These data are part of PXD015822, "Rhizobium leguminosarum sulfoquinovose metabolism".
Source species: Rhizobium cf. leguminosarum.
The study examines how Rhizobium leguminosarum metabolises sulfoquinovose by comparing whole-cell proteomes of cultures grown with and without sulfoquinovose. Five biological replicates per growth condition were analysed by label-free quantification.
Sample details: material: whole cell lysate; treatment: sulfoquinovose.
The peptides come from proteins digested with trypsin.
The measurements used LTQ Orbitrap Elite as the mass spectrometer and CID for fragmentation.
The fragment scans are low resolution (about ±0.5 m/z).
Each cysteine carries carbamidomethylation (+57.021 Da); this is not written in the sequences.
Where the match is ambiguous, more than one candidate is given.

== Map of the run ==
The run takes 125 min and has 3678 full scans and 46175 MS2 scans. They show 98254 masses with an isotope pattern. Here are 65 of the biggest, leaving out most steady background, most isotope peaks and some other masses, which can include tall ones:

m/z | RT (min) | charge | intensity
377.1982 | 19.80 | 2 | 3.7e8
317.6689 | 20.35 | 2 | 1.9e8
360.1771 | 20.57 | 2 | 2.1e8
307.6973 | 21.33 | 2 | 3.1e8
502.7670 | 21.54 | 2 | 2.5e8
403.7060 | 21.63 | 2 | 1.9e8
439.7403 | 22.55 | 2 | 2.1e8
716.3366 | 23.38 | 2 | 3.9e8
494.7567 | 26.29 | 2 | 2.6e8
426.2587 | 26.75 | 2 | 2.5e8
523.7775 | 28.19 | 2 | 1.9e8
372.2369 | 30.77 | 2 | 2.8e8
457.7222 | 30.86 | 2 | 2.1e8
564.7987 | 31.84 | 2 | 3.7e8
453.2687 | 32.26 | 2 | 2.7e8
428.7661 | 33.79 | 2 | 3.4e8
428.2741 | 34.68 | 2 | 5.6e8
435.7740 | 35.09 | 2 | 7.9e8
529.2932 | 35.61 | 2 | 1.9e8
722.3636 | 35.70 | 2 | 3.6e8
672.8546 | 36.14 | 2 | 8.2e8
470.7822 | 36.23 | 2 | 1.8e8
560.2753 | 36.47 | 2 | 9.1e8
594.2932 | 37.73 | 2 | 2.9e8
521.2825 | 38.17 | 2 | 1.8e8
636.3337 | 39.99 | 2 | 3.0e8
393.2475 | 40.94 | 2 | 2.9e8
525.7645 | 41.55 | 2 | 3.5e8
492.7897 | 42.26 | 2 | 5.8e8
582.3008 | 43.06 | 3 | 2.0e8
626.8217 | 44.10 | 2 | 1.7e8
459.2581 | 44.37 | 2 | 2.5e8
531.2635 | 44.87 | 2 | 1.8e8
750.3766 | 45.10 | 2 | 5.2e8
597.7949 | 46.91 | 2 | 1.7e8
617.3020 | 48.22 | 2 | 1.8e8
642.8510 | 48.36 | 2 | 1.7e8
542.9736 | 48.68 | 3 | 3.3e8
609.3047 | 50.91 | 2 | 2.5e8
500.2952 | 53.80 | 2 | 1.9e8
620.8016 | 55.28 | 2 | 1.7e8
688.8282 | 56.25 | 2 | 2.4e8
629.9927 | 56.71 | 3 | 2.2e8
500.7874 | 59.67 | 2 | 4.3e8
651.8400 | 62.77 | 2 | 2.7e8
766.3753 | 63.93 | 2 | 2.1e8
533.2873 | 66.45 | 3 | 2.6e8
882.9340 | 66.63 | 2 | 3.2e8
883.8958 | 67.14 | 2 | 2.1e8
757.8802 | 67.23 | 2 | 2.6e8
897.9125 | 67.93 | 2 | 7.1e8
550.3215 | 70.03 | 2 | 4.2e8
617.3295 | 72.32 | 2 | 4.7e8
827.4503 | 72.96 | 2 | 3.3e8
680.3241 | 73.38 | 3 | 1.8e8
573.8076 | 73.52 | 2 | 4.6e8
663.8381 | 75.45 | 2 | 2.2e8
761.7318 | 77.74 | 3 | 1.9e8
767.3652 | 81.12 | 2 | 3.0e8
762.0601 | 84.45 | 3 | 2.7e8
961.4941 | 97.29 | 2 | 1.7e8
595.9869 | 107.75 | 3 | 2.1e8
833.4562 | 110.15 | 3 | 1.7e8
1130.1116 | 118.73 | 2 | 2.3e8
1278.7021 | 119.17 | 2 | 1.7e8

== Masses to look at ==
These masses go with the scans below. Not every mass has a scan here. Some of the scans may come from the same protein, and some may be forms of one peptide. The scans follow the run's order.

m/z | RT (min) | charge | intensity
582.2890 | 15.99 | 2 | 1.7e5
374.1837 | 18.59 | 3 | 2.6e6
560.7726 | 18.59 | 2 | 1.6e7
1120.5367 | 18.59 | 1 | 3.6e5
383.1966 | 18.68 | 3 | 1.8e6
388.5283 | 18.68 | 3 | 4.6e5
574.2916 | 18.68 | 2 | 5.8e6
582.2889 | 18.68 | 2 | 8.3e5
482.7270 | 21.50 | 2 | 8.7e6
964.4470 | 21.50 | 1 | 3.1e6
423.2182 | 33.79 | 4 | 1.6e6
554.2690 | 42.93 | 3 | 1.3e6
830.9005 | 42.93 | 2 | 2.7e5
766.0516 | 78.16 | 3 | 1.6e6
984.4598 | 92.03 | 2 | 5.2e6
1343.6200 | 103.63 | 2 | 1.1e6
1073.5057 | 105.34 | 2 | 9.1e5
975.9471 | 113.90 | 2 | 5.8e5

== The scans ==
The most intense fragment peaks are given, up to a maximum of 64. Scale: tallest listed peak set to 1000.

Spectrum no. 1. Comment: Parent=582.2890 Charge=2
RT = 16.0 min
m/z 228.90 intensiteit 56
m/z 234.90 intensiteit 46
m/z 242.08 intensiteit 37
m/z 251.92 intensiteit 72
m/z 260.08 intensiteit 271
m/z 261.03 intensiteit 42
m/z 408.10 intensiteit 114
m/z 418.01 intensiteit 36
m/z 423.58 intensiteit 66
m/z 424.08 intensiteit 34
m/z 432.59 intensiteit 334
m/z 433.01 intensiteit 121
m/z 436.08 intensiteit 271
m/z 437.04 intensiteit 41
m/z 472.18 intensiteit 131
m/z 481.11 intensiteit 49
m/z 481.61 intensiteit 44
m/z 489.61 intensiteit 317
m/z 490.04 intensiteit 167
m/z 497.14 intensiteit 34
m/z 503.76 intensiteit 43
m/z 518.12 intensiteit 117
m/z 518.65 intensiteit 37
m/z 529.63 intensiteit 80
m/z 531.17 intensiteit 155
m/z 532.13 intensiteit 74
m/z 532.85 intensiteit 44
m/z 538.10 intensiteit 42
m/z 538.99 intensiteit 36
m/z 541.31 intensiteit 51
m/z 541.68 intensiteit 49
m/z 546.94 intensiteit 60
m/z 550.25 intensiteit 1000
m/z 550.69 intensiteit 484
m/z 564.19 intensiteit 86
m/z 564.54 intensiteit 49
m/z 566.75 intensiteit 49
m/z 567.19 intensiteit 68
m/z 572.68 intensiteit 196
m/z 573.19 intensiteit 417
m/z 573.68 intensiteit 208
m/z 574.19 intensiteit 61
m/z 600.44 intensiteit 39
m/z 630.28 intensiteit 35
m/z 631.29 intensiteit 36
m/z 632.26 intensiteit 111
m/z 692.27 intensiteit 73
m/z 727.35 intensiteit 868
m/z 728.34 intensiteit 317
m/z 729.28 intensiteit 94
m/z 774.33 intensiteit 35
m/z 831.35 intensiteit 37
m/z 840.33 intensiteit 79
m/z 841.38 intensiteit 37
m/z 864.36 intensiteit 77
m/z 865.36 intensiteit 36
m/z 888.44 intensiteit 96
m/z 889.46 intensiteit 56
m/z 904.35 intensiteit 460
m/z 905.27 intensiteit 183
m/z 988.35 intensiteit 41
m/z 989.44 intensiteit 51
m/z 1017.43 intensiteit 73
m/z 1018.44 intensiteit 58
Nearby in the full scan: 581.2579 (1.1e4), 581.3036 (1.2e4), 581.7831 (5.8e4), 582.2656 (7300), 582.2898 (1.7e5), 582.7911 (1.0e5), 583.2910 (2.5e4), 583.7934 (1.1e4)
Leading candidate: AGM[Oxidation]GGSSKPDLK
Reliability: confident
Assignments:
- 260.08: y2 +LK
- 472.18: y4 +PD
- 600.44: y5 +K
- 774.33: y7 +SS
- 831.35: y8 +G
- 888.44: y9 +G
- 518.12: y10++ +M[Oxidation]
- 564.19: b7
- 692.27: b8 +K
- 904.35: b10 +PD
- 242.08: y2-H2O
- 989.44: a11
- 573.19: precursor-H2O++
- 889.46: y9 isotope
- 905.27: b10 isotope

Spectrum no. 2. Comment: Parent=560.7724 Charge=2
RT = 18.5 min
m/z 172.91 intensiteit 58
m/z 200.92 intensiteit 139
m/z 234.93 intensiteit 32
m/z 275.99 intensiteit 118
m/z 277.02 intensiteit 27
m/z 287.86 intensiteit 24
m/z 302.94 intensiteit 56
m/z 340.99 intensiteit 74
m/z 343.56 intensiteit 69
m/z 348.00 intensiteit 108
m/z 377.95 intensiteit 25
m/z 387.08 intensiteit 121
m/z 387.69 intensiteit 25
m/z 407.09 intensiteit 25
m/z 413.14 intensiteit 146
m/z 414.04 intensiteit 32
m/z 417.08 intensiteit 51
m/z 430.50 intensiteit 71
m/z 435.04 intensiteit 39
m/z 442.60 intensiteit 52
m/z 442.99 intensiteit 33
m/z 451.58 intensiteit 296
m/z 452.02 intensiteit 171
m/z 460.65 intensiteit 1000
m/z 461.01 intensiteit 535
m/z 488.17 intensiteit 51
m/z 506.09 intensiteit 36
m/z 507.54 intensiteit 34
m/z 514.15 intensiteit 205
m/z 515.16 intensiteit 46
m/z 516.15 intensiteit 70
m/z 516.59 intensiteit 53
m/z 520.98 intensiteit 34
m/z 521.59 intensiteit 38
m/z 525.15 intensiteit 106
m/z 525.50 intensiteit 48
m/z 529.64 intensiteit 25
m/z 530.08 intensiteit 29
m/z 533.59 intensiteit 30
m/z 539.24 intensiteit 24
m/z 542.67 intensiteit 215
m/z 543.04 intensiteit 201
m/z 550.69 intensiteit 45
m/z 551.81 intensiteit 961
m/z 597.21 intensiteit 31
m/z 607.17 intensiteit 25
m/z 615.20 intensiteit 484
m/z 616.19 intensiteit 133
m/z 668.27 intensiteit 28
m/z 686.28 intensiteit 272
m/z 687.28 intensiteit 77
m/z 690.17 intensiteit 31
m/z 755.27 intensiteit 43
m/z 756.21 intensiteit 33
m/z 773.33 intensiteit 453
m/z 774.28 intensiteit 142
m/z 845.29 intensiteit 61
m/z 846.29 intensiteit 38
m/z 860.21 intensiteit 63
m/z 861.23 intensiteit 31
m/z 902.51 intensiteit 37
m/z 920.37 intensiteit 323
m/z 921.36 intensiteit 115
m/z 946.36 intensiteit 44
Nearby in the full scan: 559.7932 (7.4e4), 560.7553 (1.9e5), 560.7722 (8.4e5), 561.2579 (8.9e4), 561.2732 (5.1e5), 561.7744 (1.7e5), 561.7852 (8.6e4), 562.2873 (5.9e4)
Leading candidate: AEFSATTHTR
Reliability: confident
Assignments:
- 275.99: y2 +TR
- 413.14: y3 +H
- 514.15: y4 +T
- 615.20: y5 +T
- 686.28: y6 +A
- 343.56: y6++
- 773.33: y7 +S
- 387.08: y7++
- 920.37: y8 +F
- 460.65: y8++
- 525.15: y9++ +E
- 200.92: b2 +AE
- 348.00: b3 +F
- 435.04: b4 +S
- 506.09: b5 +A
- 607.17: b6 +T
- 845.29: b8 +TH
- 946.36: b9 +T
- 597.21: y5-H2O
- 668.27: y6-H2O
- 755.27: y7-H2O
- 451.58: y8-H2O++
- 417.08: b4-H2O
- 488.17: b5-H2O
- 690.17: b7-H2O
- 172.91: a2
- 407.09: a4
- 551.81: precursor-H2O++
- 414.04: y3 isotope
- 515.16: y4 isotope
- 616.19: y5 isotope
- 687.28: y6 isotope
- 774.28: y7 isotope
- 846.29: b8 isotope
- 921.36: y8 isotope

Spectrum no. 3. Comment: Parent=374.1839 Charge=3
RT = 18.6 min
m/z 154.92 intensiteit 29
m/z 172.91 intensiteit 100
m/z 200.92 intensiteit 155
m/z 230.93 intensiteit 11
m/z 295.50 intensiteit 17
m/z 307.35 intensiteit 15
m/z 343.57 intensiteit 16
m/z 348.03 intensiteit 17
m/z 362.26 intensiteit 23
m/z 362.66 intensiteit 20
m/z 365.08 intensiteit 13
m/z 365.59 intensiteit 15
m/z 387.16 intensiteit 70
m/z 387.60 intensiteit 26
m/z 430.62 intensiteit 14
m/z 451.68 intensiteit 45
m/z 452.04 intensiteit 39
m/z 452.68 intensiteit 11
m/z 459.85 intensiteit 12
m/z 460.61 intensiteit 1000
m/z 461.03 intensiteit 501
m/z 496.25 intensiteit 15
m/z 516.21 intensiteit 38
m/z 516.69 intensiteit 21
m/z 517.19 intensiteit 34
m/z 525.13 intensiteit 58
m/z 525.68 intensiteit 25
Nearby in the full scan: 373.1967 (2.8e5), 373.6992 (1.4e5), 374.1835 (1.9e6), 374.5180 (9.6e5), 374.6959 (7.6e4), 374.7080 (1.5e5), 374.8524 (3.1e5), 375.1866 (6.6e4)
Same neutral mass as scan 2, at another charge and at about the same time. Recurring here: scan 2's b2, y7++ and y8++.
Leading candidate: AEFSATTHTR
Reliability: fairly confident
Assignments:
- 387.16: y7++
- 460.61: y8++ +F
- 200.92: b2 +AE
- 172.91: a2

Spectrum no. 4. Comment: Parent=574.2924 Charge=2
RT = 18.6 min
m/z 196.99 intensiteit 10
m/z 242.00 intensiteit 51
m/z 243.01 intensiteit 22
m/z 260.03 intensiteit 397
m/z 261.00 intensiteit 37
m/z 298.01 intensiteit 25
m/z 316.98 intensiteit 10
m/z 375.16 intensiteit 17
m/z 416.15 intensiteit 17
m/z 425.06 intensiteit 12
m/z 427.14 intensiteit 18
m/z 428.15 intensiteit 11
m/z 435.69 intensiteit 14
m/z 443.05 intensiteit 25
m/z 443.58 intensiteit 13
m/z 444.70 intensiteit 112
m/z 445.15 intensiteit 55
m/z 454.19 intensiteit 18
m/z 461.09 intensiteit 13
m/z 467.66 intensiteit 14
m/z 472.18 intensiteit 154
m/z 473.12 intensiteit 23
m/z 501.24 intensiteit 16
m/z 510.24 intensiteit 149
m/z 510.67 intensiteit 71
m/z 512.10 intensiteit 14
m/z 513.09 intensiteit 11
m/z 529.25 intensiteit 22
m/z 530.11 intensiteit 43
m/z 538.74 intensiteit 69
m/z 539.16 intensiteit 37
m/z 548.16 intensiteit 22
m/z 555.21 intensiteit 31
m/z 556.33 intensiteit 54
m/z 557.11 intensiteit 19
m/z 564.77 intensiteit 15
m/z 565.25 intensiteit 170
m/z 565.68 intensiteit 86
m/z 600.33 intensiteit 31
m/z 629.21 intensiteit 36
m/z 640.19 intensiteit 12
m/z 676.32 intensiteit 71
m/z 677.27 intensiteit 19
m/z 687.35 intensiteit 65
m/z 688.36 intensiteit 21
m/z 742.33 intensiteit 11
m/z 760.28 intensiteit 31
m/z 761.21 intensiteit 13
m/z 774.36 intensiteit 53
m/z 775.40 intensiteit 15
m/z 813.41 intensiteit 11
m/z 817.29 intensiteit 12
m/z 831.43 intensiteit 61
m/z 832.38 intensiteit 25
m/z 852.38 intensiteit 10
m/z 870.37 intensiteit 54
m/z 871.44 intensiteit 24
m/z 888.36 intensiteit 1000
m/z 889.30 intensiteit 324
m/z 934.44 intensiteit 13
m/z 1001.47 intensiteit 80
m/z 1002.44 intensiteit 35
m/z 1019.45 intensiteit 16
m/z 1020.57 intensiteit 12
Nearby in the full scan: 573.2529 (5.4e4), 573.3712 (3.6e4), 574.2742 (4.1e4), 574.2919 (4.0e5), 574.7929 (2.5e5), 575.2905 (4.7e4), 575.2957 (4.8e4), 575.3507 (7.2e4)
Relative to scan 1, the neutral mass is about 15.99 Da lighter. Shared peaks include that scan's y4, y5, y7 and y8. Moved by the same mass, divided by the ion's charge: scan 1's b7 to 548.16, b8 to 676.32, y10++ to 510.24.
Leading candidate: AGMGGSSKPDLK
Reliability: confident
Assignments:
- 472.18: y4
- 600.33: y5 +K
- 687.35: y6 +S
- 774.36: y7 +S
- 831.43: y8 +G
- 510.24: y10++ +MG
- 538.74: y11++ +G
- 260.03: b3 +AGM
- 548.16: b7
- 676.32: b8 +K
- 242.00: b3-H2O
- 443.05: b6-H2O
- 530.11: b7-H2O
- 444.70: y9++ or b10++
- 888.36: y9 or b10
- 565.25: precursor-H2O++
- 473.12: y4 isotope
- 677.27: b8 isotope
- 688.36: y6 isotope
- 775.40: y7 isotope
- 832.38: y8 isotope

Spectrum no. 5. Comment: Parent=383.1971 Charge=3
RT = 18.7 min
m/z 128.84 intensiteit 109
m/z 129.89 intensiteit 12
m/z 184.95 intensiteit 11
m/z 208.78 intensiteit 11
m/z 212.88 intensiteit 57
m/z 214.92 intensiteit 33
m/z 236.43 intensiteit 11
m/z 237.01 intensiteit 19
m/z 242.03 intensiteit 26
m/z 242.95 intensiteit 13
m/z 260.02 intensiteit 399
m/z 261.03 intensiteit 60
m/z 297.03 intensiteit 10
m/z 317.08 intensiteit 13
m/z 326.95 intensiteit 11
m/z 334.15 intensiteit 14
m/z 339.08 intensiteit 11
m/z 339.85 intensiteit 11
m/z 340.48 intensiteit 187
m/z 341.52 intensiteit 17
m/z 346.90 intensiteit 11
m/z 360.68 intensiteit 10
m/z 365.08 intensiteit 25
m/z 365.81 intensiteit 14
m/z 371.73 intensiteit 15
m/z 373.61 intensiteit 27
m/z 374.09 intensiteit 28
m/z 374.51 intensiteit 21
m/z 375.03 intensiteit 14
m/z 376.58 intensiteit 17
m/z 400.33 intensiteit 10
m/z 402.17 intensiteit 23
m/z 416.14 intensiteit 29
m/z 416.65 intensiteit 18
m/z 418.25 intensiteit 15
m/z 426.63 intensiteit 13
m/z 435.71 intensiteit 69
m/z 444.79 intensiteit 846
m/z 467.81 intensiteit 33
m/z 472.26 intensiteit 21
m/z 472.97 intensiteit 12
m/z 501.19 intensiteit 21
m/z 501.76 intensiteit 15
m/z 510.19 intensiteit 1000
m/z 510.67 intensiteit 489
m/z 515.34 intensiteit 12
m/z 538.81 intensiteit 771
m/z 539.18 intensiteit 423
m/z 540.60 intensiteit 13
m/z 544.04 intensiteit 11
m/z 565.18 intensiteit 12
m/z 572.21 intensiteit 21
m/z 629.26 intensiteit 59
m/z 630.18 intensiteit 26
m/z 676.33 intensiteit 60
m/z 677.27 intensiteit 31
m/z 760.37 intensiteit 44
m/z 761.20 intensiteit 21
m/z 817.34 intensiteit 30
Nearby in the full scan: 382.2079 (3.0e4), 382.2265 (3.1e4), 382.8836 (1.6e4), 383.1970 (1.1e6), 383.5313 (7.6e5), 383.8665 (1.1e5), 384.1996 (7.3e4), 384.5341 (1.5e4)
The same neutral mass as scan 4, at another charge and at about the same time. Shared peaks include that scan's b8, y4, y10++ and y11++.
Leading candidate: AGMGGSSKPDLK
Reliability: confident
Assignments:
- 472.26: y4
- 416.14: y8++
- 510.19: y10++ +MG
- 340.48: y10+++
- 538.81: y11++ +G
- 128.84: b2 +AG
- 374.09: b5 +MGG
- 676.33: b8 +SSK
- 260.02: y2 or b3
- 444.79: y9++ or b10++
- 677.27: b8 isotope

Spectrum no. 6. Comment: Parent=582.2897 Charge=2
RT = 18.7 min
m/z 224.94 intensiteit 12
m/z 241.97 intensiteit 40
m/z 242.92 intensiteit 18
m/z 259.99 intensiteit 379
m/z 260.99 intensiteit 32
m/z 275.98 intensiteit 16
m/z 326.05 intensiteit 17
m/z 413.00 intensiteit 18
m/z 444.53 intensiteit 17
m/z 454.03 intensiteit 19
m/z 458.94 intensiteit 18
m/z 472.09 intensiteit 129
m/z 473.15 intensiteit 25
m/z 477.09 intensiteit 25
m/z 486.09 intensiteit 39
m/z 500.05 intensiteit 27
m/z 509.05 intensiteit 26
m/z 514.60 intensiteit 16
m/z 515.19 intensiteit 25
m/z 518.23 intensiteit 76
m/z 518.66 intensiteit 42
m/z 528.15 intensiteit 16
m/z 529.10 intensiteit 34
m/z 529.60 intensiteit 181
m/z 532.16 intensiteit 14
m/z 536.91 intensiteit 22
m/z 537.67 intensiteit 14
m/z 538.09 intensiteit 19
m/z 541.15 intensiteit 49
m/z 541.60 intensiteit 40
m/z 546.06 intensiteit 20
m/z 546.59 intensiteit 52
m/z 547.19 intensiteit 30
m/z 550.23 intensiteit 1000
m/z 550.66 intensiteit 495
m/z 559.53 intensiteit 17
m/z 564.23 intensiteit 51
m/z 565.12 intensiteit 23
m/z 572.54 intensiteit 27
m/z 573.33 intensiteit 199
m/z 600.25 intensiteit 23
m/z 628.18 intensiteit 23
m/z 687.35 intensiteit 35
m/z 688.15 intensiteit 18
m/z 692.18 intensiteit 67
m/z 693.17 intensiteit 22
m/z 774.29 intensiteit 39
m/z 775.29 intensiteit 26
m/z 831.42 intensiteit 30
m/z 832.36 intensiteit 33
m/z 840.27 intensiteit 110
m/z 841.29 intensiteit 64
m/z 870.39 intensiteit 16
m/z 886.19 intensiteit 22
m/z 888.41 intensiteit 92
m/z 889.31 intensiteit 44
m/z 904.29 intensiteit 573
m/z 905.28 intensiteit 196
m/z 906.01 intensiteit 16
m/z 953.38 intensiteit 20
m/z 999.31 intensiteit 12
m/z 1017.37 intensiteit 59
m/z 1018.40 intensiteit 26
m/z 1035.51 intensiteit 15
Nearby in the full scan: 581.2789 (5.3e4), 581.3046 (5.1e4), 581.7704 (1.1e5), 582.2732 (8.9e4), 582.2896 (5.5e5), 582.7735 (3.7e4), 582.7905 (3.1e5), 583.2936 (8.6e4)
Same precursor as scan 1, but 3 min later. The peaks in common include scan 1's b10, y2, y4, y5, y7, y8, y9 and y10++.
Leading candidate: AGM[Oxidation]GGSSKPDLK
Reliability: confident
Assignments:
- 259.99: y2 +LK
- 472.09: y4 +PD
- 600.25: y5 +K
- 687.35: y6 +S
- 774.29: y7 +S
- 831.42: y8 +G
- 888.41: y9 +G
- 518.23: y10++ +M[Oxidation]
- 477.09: b6
- 564.23: b7 +S
- 692.18: b8 +K
- 904.29: b10 +PD
- 546.06: b7-H2O
- 886.19: b10-H2O
- 573.33: precursor-H2O++
- 473.15: y4 isotope
- 565.12: b7 isotope
- 688.15: y6 isotope
- 693.17: b8 isotope
- 889.31: y9 isotope
- 905.28: b10 isotope

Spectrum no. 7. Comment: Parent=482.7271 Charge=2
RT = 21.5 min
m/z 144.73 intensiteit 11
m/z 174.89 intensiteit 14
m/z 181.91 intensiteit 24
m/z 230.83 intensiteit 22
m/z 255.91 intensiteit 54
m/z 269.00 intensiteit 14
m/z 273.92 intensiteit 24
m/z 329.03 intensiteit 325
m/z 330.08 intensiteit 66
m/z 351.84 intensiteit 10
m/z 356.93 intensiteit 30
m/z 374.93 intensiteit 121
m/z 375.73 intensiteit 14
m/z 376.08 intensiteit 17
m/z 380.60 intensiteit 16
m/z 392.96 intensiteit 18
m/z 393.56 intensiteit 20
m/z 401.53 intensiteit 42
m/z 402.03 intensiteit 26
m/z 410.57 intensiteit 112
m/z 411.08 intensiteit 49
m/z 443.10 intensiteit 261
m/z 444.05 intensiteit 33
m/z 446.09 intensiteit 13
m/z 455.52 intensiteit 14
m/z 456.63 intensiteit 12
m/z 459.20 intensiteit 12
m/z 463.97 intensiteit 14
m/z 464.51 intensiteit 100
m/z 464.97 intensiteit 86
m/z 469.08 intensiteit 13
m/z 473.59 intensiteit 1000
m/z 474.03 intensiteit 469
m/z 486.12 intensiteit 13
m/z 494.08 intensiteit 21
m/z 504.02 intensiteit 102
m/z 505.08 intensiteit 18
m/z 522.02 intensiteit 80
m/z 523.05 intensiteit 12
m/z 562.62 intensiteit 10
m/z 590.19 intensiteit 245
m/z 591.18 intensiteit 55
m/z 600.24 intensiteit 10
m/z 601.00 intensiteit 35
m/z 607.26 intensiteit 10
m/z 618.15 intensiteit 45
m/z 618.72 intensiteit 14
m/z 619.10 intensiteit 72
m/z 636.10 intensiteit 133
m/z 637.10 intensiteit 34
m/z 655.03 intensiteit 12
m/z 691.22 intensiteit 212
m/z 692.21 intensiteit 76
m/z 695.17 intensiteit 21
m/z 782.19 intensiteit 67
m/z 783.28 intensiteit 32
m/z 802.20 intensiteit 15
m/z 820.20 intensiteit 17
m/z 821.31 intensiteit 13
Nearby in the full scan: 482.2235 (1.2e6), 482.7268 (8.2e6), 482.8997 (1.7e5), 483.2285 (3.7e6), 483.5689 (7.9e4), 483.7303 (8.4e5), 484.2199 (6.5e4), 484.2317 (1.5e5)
Leading candidate: GSETFNPGR
Reliability: confident
Assignments:
- 329.03: y3 +PGR
- 443.10: y4 +N
- 590.19: y5 +F
- 691.22: y6 +T
- 410.57: y7++ +E
- 273.92: b3 +GSE
- 374.93: b4 +T
- 522.02: b5 +F
- 636.10: b6 +N
- 401.53: y7-H2O++
- 255.91: b3-H2O
- 356.93: b4-H2O
- 504.02: b5-H2O
- 618.15: b6-H2O
- 619.10: b6-NH3
- 494.08: a5
- 473.59: precursor-H2O++
- 375.73: b4 isotope
- 444.05: y4 isotope
- 505.08: b5-H2O isotope
- 523.05: b5 isotope
- 591.18: y5 isotope
- 637.10: b6 isotope
- 692.21: y6 isotope

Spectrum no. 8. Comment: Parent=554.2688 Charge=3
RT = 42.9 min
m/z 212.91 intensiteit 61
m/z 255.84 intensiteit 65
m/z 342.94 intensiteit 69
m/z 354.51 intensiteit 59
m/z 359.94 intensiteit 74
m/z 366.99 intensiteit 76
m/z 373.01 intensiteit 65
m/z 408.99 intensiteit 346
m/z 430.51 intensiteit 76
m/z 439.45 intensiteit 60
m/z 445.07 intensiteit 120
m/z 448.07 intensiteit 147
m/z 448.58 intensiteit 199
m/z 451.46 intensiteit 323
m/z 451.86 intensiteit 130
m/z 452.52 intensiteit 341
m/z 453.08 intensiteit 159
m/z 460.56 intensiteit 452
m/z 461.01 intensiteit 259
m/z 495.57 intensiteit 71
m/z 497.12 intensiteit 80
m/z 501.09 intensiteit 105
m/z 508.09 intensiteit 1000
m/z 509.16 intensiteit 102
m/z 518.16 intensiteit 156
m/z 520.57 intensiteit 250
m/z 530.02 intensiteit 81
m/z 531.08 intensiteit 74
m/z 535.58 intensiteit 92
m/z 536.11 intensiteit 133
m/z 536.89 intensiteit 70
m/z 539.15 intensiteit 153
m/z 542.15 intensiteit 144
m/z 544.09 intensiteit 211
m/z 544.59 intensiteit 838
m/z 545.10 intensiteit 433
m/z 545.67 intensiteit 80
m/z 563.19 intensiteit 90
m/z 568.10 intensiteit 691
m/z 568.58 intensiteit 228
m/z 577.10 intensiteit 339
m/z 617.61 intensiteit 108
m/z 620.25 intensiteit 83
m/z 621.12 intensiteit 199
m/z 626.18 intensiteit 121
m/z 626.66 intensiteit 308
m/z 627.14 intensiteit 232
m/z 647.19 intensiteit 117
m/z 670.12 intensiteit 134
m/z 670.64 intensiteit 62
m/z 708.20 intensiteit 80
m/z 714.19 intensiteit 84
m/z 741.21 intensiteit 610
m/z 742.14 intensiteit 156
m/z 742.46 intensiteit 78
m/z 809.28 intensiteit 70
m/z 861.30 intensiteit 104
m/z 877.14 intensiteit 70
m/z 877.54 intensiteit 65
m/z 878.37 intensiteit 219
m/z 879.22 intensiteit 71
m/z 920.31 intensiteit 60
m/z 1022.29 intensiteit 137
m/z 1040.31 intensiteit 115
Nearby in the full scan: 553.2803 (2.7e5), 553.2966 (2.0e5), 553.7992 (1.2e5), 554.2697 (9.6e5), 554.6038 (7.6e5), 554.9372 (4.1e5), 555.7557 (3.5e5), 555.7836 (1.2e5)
Leading candidate: RGEPVSDPDSIVSM[Oxidation]R
Reliability: confident
Assignments:
- 408.99: y3 +SM[Oxidation]R
- 508.09: y4 +V
- 621.12: y5 +I
- 708.20: y6 +S
- 354.51: y6++
- 920.31: y8 +PD
- 460.56: y8++
- 518.16: y9++ +D
- 342.94: b3 +RGE
- 539.15: b5 +PV
- 626.18: b6 +S
- 741.21: b7 +D
- 1040.31: b10 +PDS
- 520.57: b10++
- 577.10: b11++ +I
- 626.66: b12++ +V
- 670.12: b13++ +S
- 1022.29: b10-H2O
- 568.10: b11-H2O++
- 509.16: y4 isotope
- 742.14: b7 isotope

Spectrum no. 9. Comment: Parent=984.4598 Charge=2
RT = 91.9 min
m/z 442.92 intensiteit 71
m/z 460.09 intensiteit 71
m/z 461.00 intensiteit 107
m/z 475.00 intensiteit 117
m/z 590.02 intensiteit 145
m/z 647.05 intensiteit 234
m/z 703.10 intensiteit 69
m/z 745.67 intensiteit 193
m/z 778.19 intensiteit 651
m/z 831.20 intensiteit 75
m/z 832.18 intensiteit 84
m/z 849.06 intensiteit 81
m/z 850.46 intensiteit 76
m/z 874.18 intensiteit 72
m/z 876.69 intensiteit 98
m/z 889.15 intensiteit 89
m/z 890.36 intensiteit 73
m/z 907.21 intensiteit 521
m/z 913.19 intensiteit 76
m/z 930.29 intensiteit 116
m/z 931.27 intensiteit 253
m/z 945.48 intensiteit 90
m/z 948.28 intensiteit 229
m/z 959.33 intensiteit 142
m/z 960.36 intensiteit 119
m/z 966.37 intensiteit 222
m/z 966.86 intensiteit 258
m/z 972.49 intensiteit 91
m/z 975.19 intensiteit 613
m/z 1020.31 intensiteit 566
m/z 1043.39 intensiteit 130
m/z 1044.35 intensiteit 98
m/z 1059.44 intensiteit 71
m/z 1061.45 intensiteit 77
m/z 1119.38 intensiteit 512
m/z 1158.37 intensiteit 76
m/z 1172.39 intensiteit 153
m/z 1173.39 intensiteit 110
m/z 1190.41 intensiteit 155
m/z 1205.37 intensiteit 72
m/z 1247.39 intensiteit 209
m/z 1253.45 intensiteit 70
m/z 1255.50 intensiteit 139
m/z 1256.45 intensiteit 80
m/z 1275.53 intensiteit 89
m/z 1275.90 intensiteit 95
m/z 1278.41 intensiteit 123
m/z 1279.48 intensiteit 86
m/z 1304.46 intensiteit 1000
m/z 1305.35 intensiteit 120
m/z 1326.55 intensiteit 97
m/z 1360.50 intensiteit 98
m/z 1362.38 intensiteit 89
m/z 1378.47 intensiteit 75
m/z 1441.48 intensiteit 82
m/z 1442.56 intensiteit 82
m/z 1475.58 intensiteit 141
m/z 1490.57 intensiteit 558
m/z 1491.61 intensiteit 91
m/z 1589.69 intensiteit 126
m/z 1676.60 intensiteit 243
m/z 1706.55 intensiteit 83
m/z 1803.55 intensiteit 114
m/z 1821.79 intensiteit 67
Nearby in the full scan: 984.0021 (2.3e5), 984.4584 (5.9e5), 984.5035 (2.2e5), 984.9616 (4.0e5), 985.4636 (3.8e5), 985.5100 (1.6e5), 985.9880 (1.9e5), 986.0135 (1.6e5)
Leading candidate: QYSVWGQVIEGMDNVDK
Reliability: confident
Assignments:
- 475.00: y4
- 590.02: y5 +D
- 778.19: y7 +GM
- 907.21: y8 +E
- 1020.31: y9 +I
- 1119.38: y10 +V
- 1304.46: y12 +GQ
- 1490.57: y13 +W
- 745.67: y13++
- 1589.69: y14 +V
- 1676.60: y15 +S
- 948.28: b8
- 1061.45: b9 +I
- 1190.41: b10 +E
- 1378.47: b12 +GM
- 1706.55: b15 +DNV
- 889.15: y8-H2O
- 460.09: b4-H2O
- 461.00: b4-NH3
- 647.05: b5-NH3
- 831.20: b7-H2O
- 832.18: b7-NH3
- 930.29: b8-H2O
- 931.27: b8-NH3
- 1043.39: b9-H2O
- 1172.39: b10-H2O
- 1360.50: b12-H2O
- 1475.58: b13-H2O
- 1803.55: b16-H2O
- 1247.39: y11 or b11
- 975.19: precursor-H2O++
- 1305.35: y12 isotope
- 1491.61: y13 isotope

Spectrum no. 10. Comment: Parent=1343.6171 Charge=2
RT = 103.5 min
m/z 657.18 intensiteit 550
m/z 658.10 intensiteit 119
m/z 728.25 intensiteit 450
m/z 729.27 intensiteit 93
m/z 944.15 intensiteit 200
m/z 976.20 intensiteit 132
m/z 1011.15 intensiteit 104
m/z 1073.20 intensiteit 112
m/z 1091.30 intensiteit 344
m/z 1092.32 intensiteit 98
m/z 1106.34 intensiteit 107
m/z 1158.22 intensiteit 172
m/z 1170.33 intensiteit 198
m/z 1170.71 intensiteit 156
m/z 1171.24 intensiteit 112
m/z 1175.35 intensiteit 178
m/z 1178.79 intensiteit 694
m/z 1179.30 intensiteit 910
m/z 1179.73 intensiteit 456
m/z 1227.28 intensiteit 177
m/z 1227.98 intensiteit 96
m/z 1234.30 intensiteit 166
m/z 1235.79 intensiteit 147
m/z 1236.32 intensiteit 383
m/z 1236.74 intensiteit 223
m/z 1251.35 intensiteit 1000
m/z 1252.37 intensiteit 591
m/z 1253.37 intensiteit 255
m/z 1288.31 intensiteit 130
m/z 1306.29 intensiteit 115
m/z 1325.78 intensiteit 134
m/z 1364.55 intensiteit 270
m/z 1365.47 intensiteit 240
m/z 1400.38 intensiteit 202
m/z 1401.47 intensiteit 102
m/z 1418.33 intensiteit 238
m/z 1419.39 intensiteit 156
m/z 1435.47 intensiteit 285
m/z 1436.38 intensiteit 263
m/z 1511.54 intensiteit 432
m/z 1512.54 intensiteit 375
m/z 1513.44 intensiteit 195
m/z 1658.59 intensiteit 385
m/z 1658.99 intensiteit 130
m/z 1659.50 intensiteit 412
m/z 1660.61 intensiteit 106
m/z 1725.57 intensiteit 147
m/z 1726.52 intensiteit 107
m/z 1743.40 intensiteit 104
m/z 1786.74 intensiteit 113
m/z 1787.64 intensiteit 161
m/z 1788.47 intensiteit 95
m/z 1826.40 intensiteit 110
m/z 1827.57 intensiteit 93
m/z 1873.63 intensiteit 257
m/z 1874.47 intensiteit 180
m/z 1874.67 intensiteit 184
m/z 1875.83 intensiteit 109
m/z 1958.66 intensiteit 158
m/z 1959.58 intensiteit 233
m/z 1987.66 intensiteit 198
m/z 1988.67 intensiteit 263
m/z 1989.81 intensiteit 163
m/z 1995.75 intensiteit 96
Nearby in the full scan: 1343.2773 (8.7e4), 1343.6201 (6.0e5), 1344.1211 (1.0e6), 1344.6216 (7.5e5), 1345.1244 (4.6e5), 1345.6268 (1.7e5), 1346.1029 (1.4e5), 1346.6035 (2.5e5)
Leading candidate: SQNPNSANSQFFICFTDAPWLNK
Reliability: confident
Assignments:
- 657.18: y5
- 728.25: y6 +A
- 1091.30: y9 +FTD
- 1251.35: y10 +C
- 1364.55: y11 +I
- 1511.54: y12 +F
- 1658.59: y13 +F
- 1786.74: y14 +Q
- 1873.63: y15 +S
- 1987.66: y16 +N
- 1179.30: y20++
- 1236.32: y21++ +N
- 1175.35: b11
- 1435.47: b13 +FI
- 1958.66: b17
- 1234.30: y10-NH3
- 1011.15: b10-NH3
- 1158.22: b11-NH3
- 1725.57: b15-NH3
- 658.10: y5 isotope
- 729.27: y6 isotope
- 1092.32: y9 isotope
- 1252.37: y10 isotope
- 1365.47: y11 isotope
- 1436.38: b13 isotope
- 1512.54: y12 isotope
- 1726.52: b15-NH3 isotope
- 1874.47: y15 isotope
- 1959.58: b17 isotope
- 1988.67: y16 isotope

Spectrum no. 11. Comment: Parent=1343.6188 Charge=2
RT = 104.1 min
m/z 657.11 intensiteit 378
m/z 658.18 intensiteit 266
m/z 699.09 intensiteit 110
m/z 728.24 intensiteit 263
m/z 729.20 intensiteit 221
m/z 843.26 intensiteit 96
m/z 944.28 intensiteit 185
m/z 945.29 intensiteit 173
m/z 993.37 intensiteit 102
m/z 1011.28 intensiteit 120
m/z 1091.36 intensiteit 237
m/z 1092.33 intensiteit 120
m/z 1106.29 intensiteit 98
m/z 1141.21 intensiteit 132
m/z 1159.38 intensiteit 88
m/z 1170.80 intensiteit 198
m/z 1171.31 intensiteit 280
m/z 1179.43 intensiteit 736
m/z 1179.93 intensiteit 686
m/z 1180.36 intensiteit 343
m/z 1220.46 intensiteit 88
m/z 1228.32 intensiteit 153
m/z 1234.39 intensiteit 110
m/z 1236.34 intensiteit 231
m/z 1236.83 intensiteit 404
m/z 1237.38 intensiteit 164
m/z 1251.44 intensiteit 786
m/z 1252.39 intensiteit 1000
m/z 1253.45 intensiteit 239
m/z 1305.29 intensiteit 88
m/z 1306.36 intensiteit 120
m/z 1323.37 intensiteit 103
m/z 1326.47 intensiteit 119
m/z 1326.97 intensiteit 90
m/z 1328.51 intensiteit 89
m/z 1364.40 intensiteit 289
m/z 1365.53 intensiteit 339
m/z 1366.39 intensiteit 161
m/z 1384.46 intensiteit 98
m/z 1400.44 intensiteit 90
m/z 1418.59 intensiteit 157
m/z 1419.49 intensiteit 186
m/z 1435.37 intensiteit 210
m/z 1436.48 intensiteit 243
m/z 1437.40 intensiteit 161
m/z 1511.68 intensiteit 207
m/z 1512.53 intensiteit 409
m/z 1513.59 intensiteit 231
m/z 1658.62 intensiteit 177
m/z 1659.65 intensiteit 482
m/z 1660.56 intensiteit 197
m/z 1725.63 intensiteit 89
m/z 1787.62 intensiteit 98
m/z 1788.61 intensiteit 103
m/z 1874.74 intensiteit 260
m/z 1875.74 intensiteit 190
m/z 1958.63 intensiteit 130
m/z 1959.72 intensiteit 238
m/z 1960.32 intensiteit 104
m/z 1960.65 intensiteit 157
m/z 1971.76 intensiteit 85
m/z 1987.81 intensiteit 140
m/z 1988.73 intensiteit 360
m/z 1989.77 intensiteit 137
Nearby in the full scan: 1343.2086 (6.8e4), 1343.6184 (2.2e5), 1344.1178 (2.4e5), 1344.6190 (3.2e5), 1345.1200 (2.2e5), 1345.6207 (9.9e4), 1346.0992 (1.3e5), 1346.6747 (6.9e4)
Same precursor as scan 10. The peaks in common include scan 10's y6, y9, y10, y11, y12, y13, y16 and y20++.
Leading candidate: SQNPNSANSQFFICFTDAPWLNK
Reliability: confident
Assignments:
- 657.11: y5
- 728.24: y6 +A
- 843.26: y7 +D
- 944.28: y8 +T
- 1091.36: y9 +F
- 1251.44: y10 +C
- 1364.40: y11 +I
- 1511.68: y12 +F
- 1658.62: y13 +F
- 1987.81: y16 +NSQ
- 1179.43: y20++
- 699.09: b7
- 1435.37: b13
- 1958.63: b17
- 1234.39: y10-NH3
- 1011.28: b10-NH3
- 1305.29: b12-NH3
- 1418.59: b13-NH3
- 1725.63: b15-NH3
- 1092.33: y9 isotope

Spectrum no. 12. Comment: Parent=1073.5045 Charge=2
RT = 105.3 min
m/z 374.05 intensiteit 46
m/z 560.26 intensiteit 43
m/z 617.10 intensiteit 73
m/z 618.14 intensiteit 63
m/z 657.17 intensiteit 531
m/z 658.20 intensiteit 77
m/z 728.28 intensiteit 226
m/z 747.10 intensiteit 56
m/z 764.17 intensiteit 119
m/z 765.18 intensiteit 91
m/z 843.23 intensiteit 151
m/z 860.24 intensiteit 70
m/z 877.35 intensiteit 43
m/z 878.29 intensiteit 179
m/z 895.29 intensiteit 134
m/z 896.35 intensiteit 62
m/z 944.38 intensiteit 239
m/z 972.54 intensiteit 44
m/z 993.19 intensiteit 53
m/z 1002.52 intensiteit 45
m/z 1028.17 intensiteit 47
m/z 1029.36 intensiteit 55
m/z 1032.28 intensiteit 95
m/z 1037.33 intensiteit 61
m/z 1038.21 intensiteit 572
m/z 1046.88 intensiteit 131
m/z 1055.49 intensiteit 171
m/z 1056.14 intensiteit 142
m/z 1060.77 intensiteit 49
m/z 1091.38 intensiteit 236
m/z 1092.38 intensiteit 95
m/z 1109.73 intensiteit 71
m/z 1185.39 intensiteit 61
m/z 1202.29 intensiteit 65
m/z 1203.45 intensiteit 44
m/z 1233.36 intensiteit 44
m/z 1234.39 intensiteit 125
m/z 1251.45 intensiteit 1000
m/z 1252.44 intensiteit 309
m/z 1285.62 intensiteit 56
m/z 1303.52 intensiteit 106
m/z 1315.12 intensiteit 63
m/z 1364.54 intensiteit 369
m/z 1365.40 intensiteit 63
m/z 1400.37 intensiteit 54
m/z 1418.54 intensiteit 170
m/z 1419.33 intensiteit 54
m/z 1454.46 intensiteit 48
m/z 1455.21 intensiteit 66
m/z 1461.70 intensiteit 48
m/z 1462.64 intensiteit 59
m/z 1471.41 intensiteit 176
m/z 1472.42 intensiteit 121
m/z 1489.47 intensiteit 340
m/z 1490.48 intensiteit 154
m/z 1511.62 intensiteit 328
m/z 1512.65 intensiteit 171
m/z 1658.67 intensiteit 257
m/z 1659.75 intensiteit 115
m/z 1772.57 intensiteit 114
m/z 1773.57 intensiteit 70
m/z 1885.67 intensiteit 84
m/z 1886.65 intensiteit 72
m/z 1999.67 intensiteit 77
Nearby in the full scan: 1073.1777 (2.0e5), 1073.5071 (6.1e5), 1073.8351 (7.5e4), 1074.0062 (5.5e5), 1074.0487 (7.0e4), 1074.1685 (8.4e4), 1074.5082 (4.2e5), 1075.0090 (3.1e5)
Compared with scan 10, this peptide measures about 540.23 Da lighter. Shared peaks include scan 10's y5, y6, y9, y10, y11, y12 and y13. Shifted by that mass: scan 10's b13 to 895.29 (b8 here), b17 to 1418.54 (b12 here).
Leading candidate: SANSQFFICFTDAPWLNK
Reliability: confident
Assignments:
- 374.05: y3 +LNK
- 560.26: y4 +W
- 657.17: y5 +P
- 728.28: y6 +A
- 843.23: y7 +D
- 944.38: y8 +T
- 1091.38: y9 +F
- 1251.45: y10 +C
- 1364.54: y11 +I
- 1511.62: y12 +F
- 1658.67: y13 +F
- 895.29: b8
- 1055.49: b9 +C
- 1202.29: b10 +F
- 1303.52: b11 +T
- 1418.54: b12 +D
- 1489.47: b13 +A
- 1772.57: b15 +PW
- 1885.67: b16 +L
- 1999.67: b17 +N
- 1233.36: y10-H2O
- 1234.39: y10-NH3
- 617.10: b6-H2O
- 764.17: b7-H2O
- 877.35: b8-H2O
- 878.29: b8-NH3
- 1037.33: b9-H2O
- 1038.21: b9-NH3
- 1185.39: b10-NH3
- 1400.37: b12-H2O
- 1471.41: b13-H2O
- 658.20: y5 isotope
- 896.35: b8 isotope
- 1092.38: y9 isotope
- 1203.45: b10 isotope
- 1252.44: y10 isotope
- 1365.40: y11 isotope
- 1472.42: b13-H2O isotope
- 1490.48: b13 isotope
- 1512.65: y12 isotope
- 1659.75: y13 isotope
- 1773.57: b15 isotope
- 1886.65: b16 isotope

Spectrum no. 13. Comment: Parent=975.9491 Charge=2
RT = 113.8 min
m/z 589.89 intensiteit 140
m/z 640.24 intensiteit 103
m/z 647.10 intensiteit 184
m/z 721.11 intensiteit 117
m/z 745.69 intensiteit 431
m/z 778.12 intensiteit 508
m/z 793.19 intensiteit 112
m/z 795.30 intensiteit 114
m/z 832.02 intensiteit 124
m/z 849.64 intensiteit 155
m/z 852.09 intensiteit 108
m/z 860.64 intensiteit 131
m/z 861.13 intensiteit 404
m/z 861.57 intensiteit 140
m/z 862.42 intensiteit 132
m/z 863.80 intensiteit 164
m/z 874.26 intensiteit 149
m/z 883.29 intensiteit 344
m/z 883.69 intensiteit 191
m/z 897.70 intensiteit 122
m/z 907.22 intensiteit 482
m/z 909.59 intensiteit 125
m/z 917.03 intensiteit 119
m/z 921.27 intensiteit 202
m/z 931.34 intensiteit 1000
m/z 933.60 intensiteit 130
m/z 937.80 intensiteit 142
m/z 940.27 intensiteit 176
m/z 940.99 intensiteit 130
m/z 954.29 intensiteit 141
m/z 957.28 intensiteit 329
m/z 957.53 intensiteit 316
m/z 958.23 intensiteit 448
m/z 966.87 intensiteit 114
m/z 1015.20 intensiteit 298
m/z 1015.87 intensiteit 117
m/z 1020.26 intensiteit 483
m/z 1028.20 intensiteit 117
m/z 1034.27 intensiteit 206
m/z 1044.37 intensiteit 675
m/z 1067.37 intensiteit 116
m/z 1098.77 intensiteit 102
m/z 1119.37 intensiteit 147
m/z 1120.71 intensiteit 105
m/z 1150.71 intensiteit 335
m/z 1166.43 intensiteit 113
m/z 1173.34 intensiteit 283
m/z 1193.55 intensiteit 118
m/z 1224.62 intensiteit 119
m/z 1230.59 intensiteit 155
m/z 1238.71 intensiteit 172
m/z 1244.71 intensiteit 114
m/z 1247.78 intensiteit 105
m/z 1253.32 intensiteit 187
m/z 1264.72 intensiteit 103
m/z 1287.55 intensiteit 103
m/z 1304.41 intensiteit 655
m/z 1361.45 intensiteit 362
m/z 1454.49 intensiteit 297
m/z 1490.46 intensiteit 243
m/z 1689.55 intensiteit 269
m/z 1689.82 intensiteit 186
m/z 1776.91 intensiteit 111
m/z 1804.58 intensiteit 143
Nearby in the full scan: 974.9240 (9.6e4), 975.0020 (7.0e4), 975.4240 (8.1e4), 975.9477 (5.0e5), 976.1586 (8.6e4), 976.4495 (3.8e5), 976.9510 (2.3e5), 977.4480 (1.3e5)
Compared with scan 9, this peptide measures about 17.02 Da lighter. The peaks in common include scan 9's y7, y8, y9, y10, y12, y13 and y13++. Shifted by that mass: scan 9's b8 to 931.34, b9 to 1044.37, b10 to 1173.34, b12 to 1361.45, b15 to 1689.55.
Leading candidate: [Gln->pyro-Glu]-QYSVWGQVIEGMDNVDK
Reliability: confident
Assignments:
- 721.11: y6
- 778.12: y7 +G
- 907.22: y8 +E
- 1020.26: y9 +I
- 1119.37: y10 +V
- 1304.41: y12 +GQ
- 1490.46: y13 +W
- 745.69: y13++
- 795.30: y14++ +V
- 647.10: b5
- 931.34: b8 +GQV
- 1044.37: b9 +I
- 1173.34: b10 +E
- 1361.45: b12 +GM
- 1689.55: b15 +DNV
- 1804.58: b16 +D
- 966.87: precursor-H2O++

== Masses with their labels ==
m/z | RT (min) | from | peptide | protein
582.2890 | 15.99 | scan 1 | AGM[Oxidation]GGSSKPDLK | Peptidyl-prolyl cis-trans isomerase (A0A7Y2R8Z5)
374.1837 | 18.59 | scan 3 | AEFSATTHTR | Peptidyl-prolyl cis-trans isomerase (A0A7Y2R8Z5)
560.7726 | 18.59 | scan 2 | AEFSATTHTR | Peptidyl-prolyl cis-trans isomerase (A0A7Y2R8Z5)
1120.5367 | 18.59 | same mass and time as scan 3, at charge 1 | AEFSATTHTR | Peptidyl-prolyl cis-trans isomerase (A0A7Y2R8Z5)
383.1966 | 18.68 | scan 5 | AGMGGSSKPDLK | Peptidyl-prolyl cis-trans isomerase (A0A7Y2R8Z5)
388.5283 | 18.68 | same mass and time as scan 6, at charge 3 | AGM[Oxidation]GGSSKPDLK | Peptidyl-prolyl cis-trans isomerase (A0A7Y2R8Z5)
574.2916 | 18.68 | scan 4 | AGMGGSSKPDLK | Peptidyl-prolyl cis-trans isomerase (A0A7Y2R8Z5)
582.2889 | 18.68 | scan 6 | AGM[Oxidation]GGSSKPDLK | Peptidyl-prolyl cis-trans isomerase (A0A7Y2R8Z5)
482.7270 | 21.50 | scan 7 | GSETFNPGR | Peptidyl-prolyl cis-trans isomerase (A0A7Y2R8Z5)
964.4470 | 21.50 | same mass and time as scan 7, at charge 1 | GSETFNPGR | Peptidyl-prolyl cis-trans isomerase (A0A7Y2R8Z5)
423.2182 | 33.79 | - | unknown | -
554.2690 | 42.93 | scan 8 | RGEPVSDPDSIVSM[Oxidation]R | Peptidyl-prolyl cis-trans isomerase (A0A7Y2R8Z5)
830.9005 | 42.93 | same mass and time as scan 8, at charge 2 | RGEPVSDPDSIVSM[Oxidation]R | Peptidyl-prolyl cis-trans isomerase (A0A7Y2R8Z5)
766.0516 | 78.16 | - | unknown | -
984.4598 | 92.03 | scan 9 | QYSVWGQVIEGMDNVDK | Peptidyl-prolyl cis-trans isomerase (A0A7Y2R8Z5)
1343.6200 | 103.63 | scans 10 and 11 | SQNPNSANSQFFICFTDAPWLNK | Peptidyl-prolyl cis-trans isomerase (A0A7Y2R8Z5)
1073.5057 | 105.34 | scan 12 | SANSQFFICFTDAPWLNK | Peptidyl-prolyl cis-trans isomerase (A0A7Y2R8Z5)
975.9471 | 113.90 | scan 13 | [Gln->pyro-Glu]-QYSVWGQVIEGMDNVDK | Peptidyl-prolyl cis-trans isomerase (A0A7Y2R8Z5)

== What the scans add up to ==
- Scans 1, 2, 3, 4, 5, 6, 7, 8, 9, 10, 11, 12 and 13: 7 peptides of Peptidyl-prolyl cis-trans isomerase (HLI17_25525, A0A7Y2R8Z5, Rhizobium laguerreae). These scans cover residues 70-100, 108-147 and 150-164 of its 169 residues.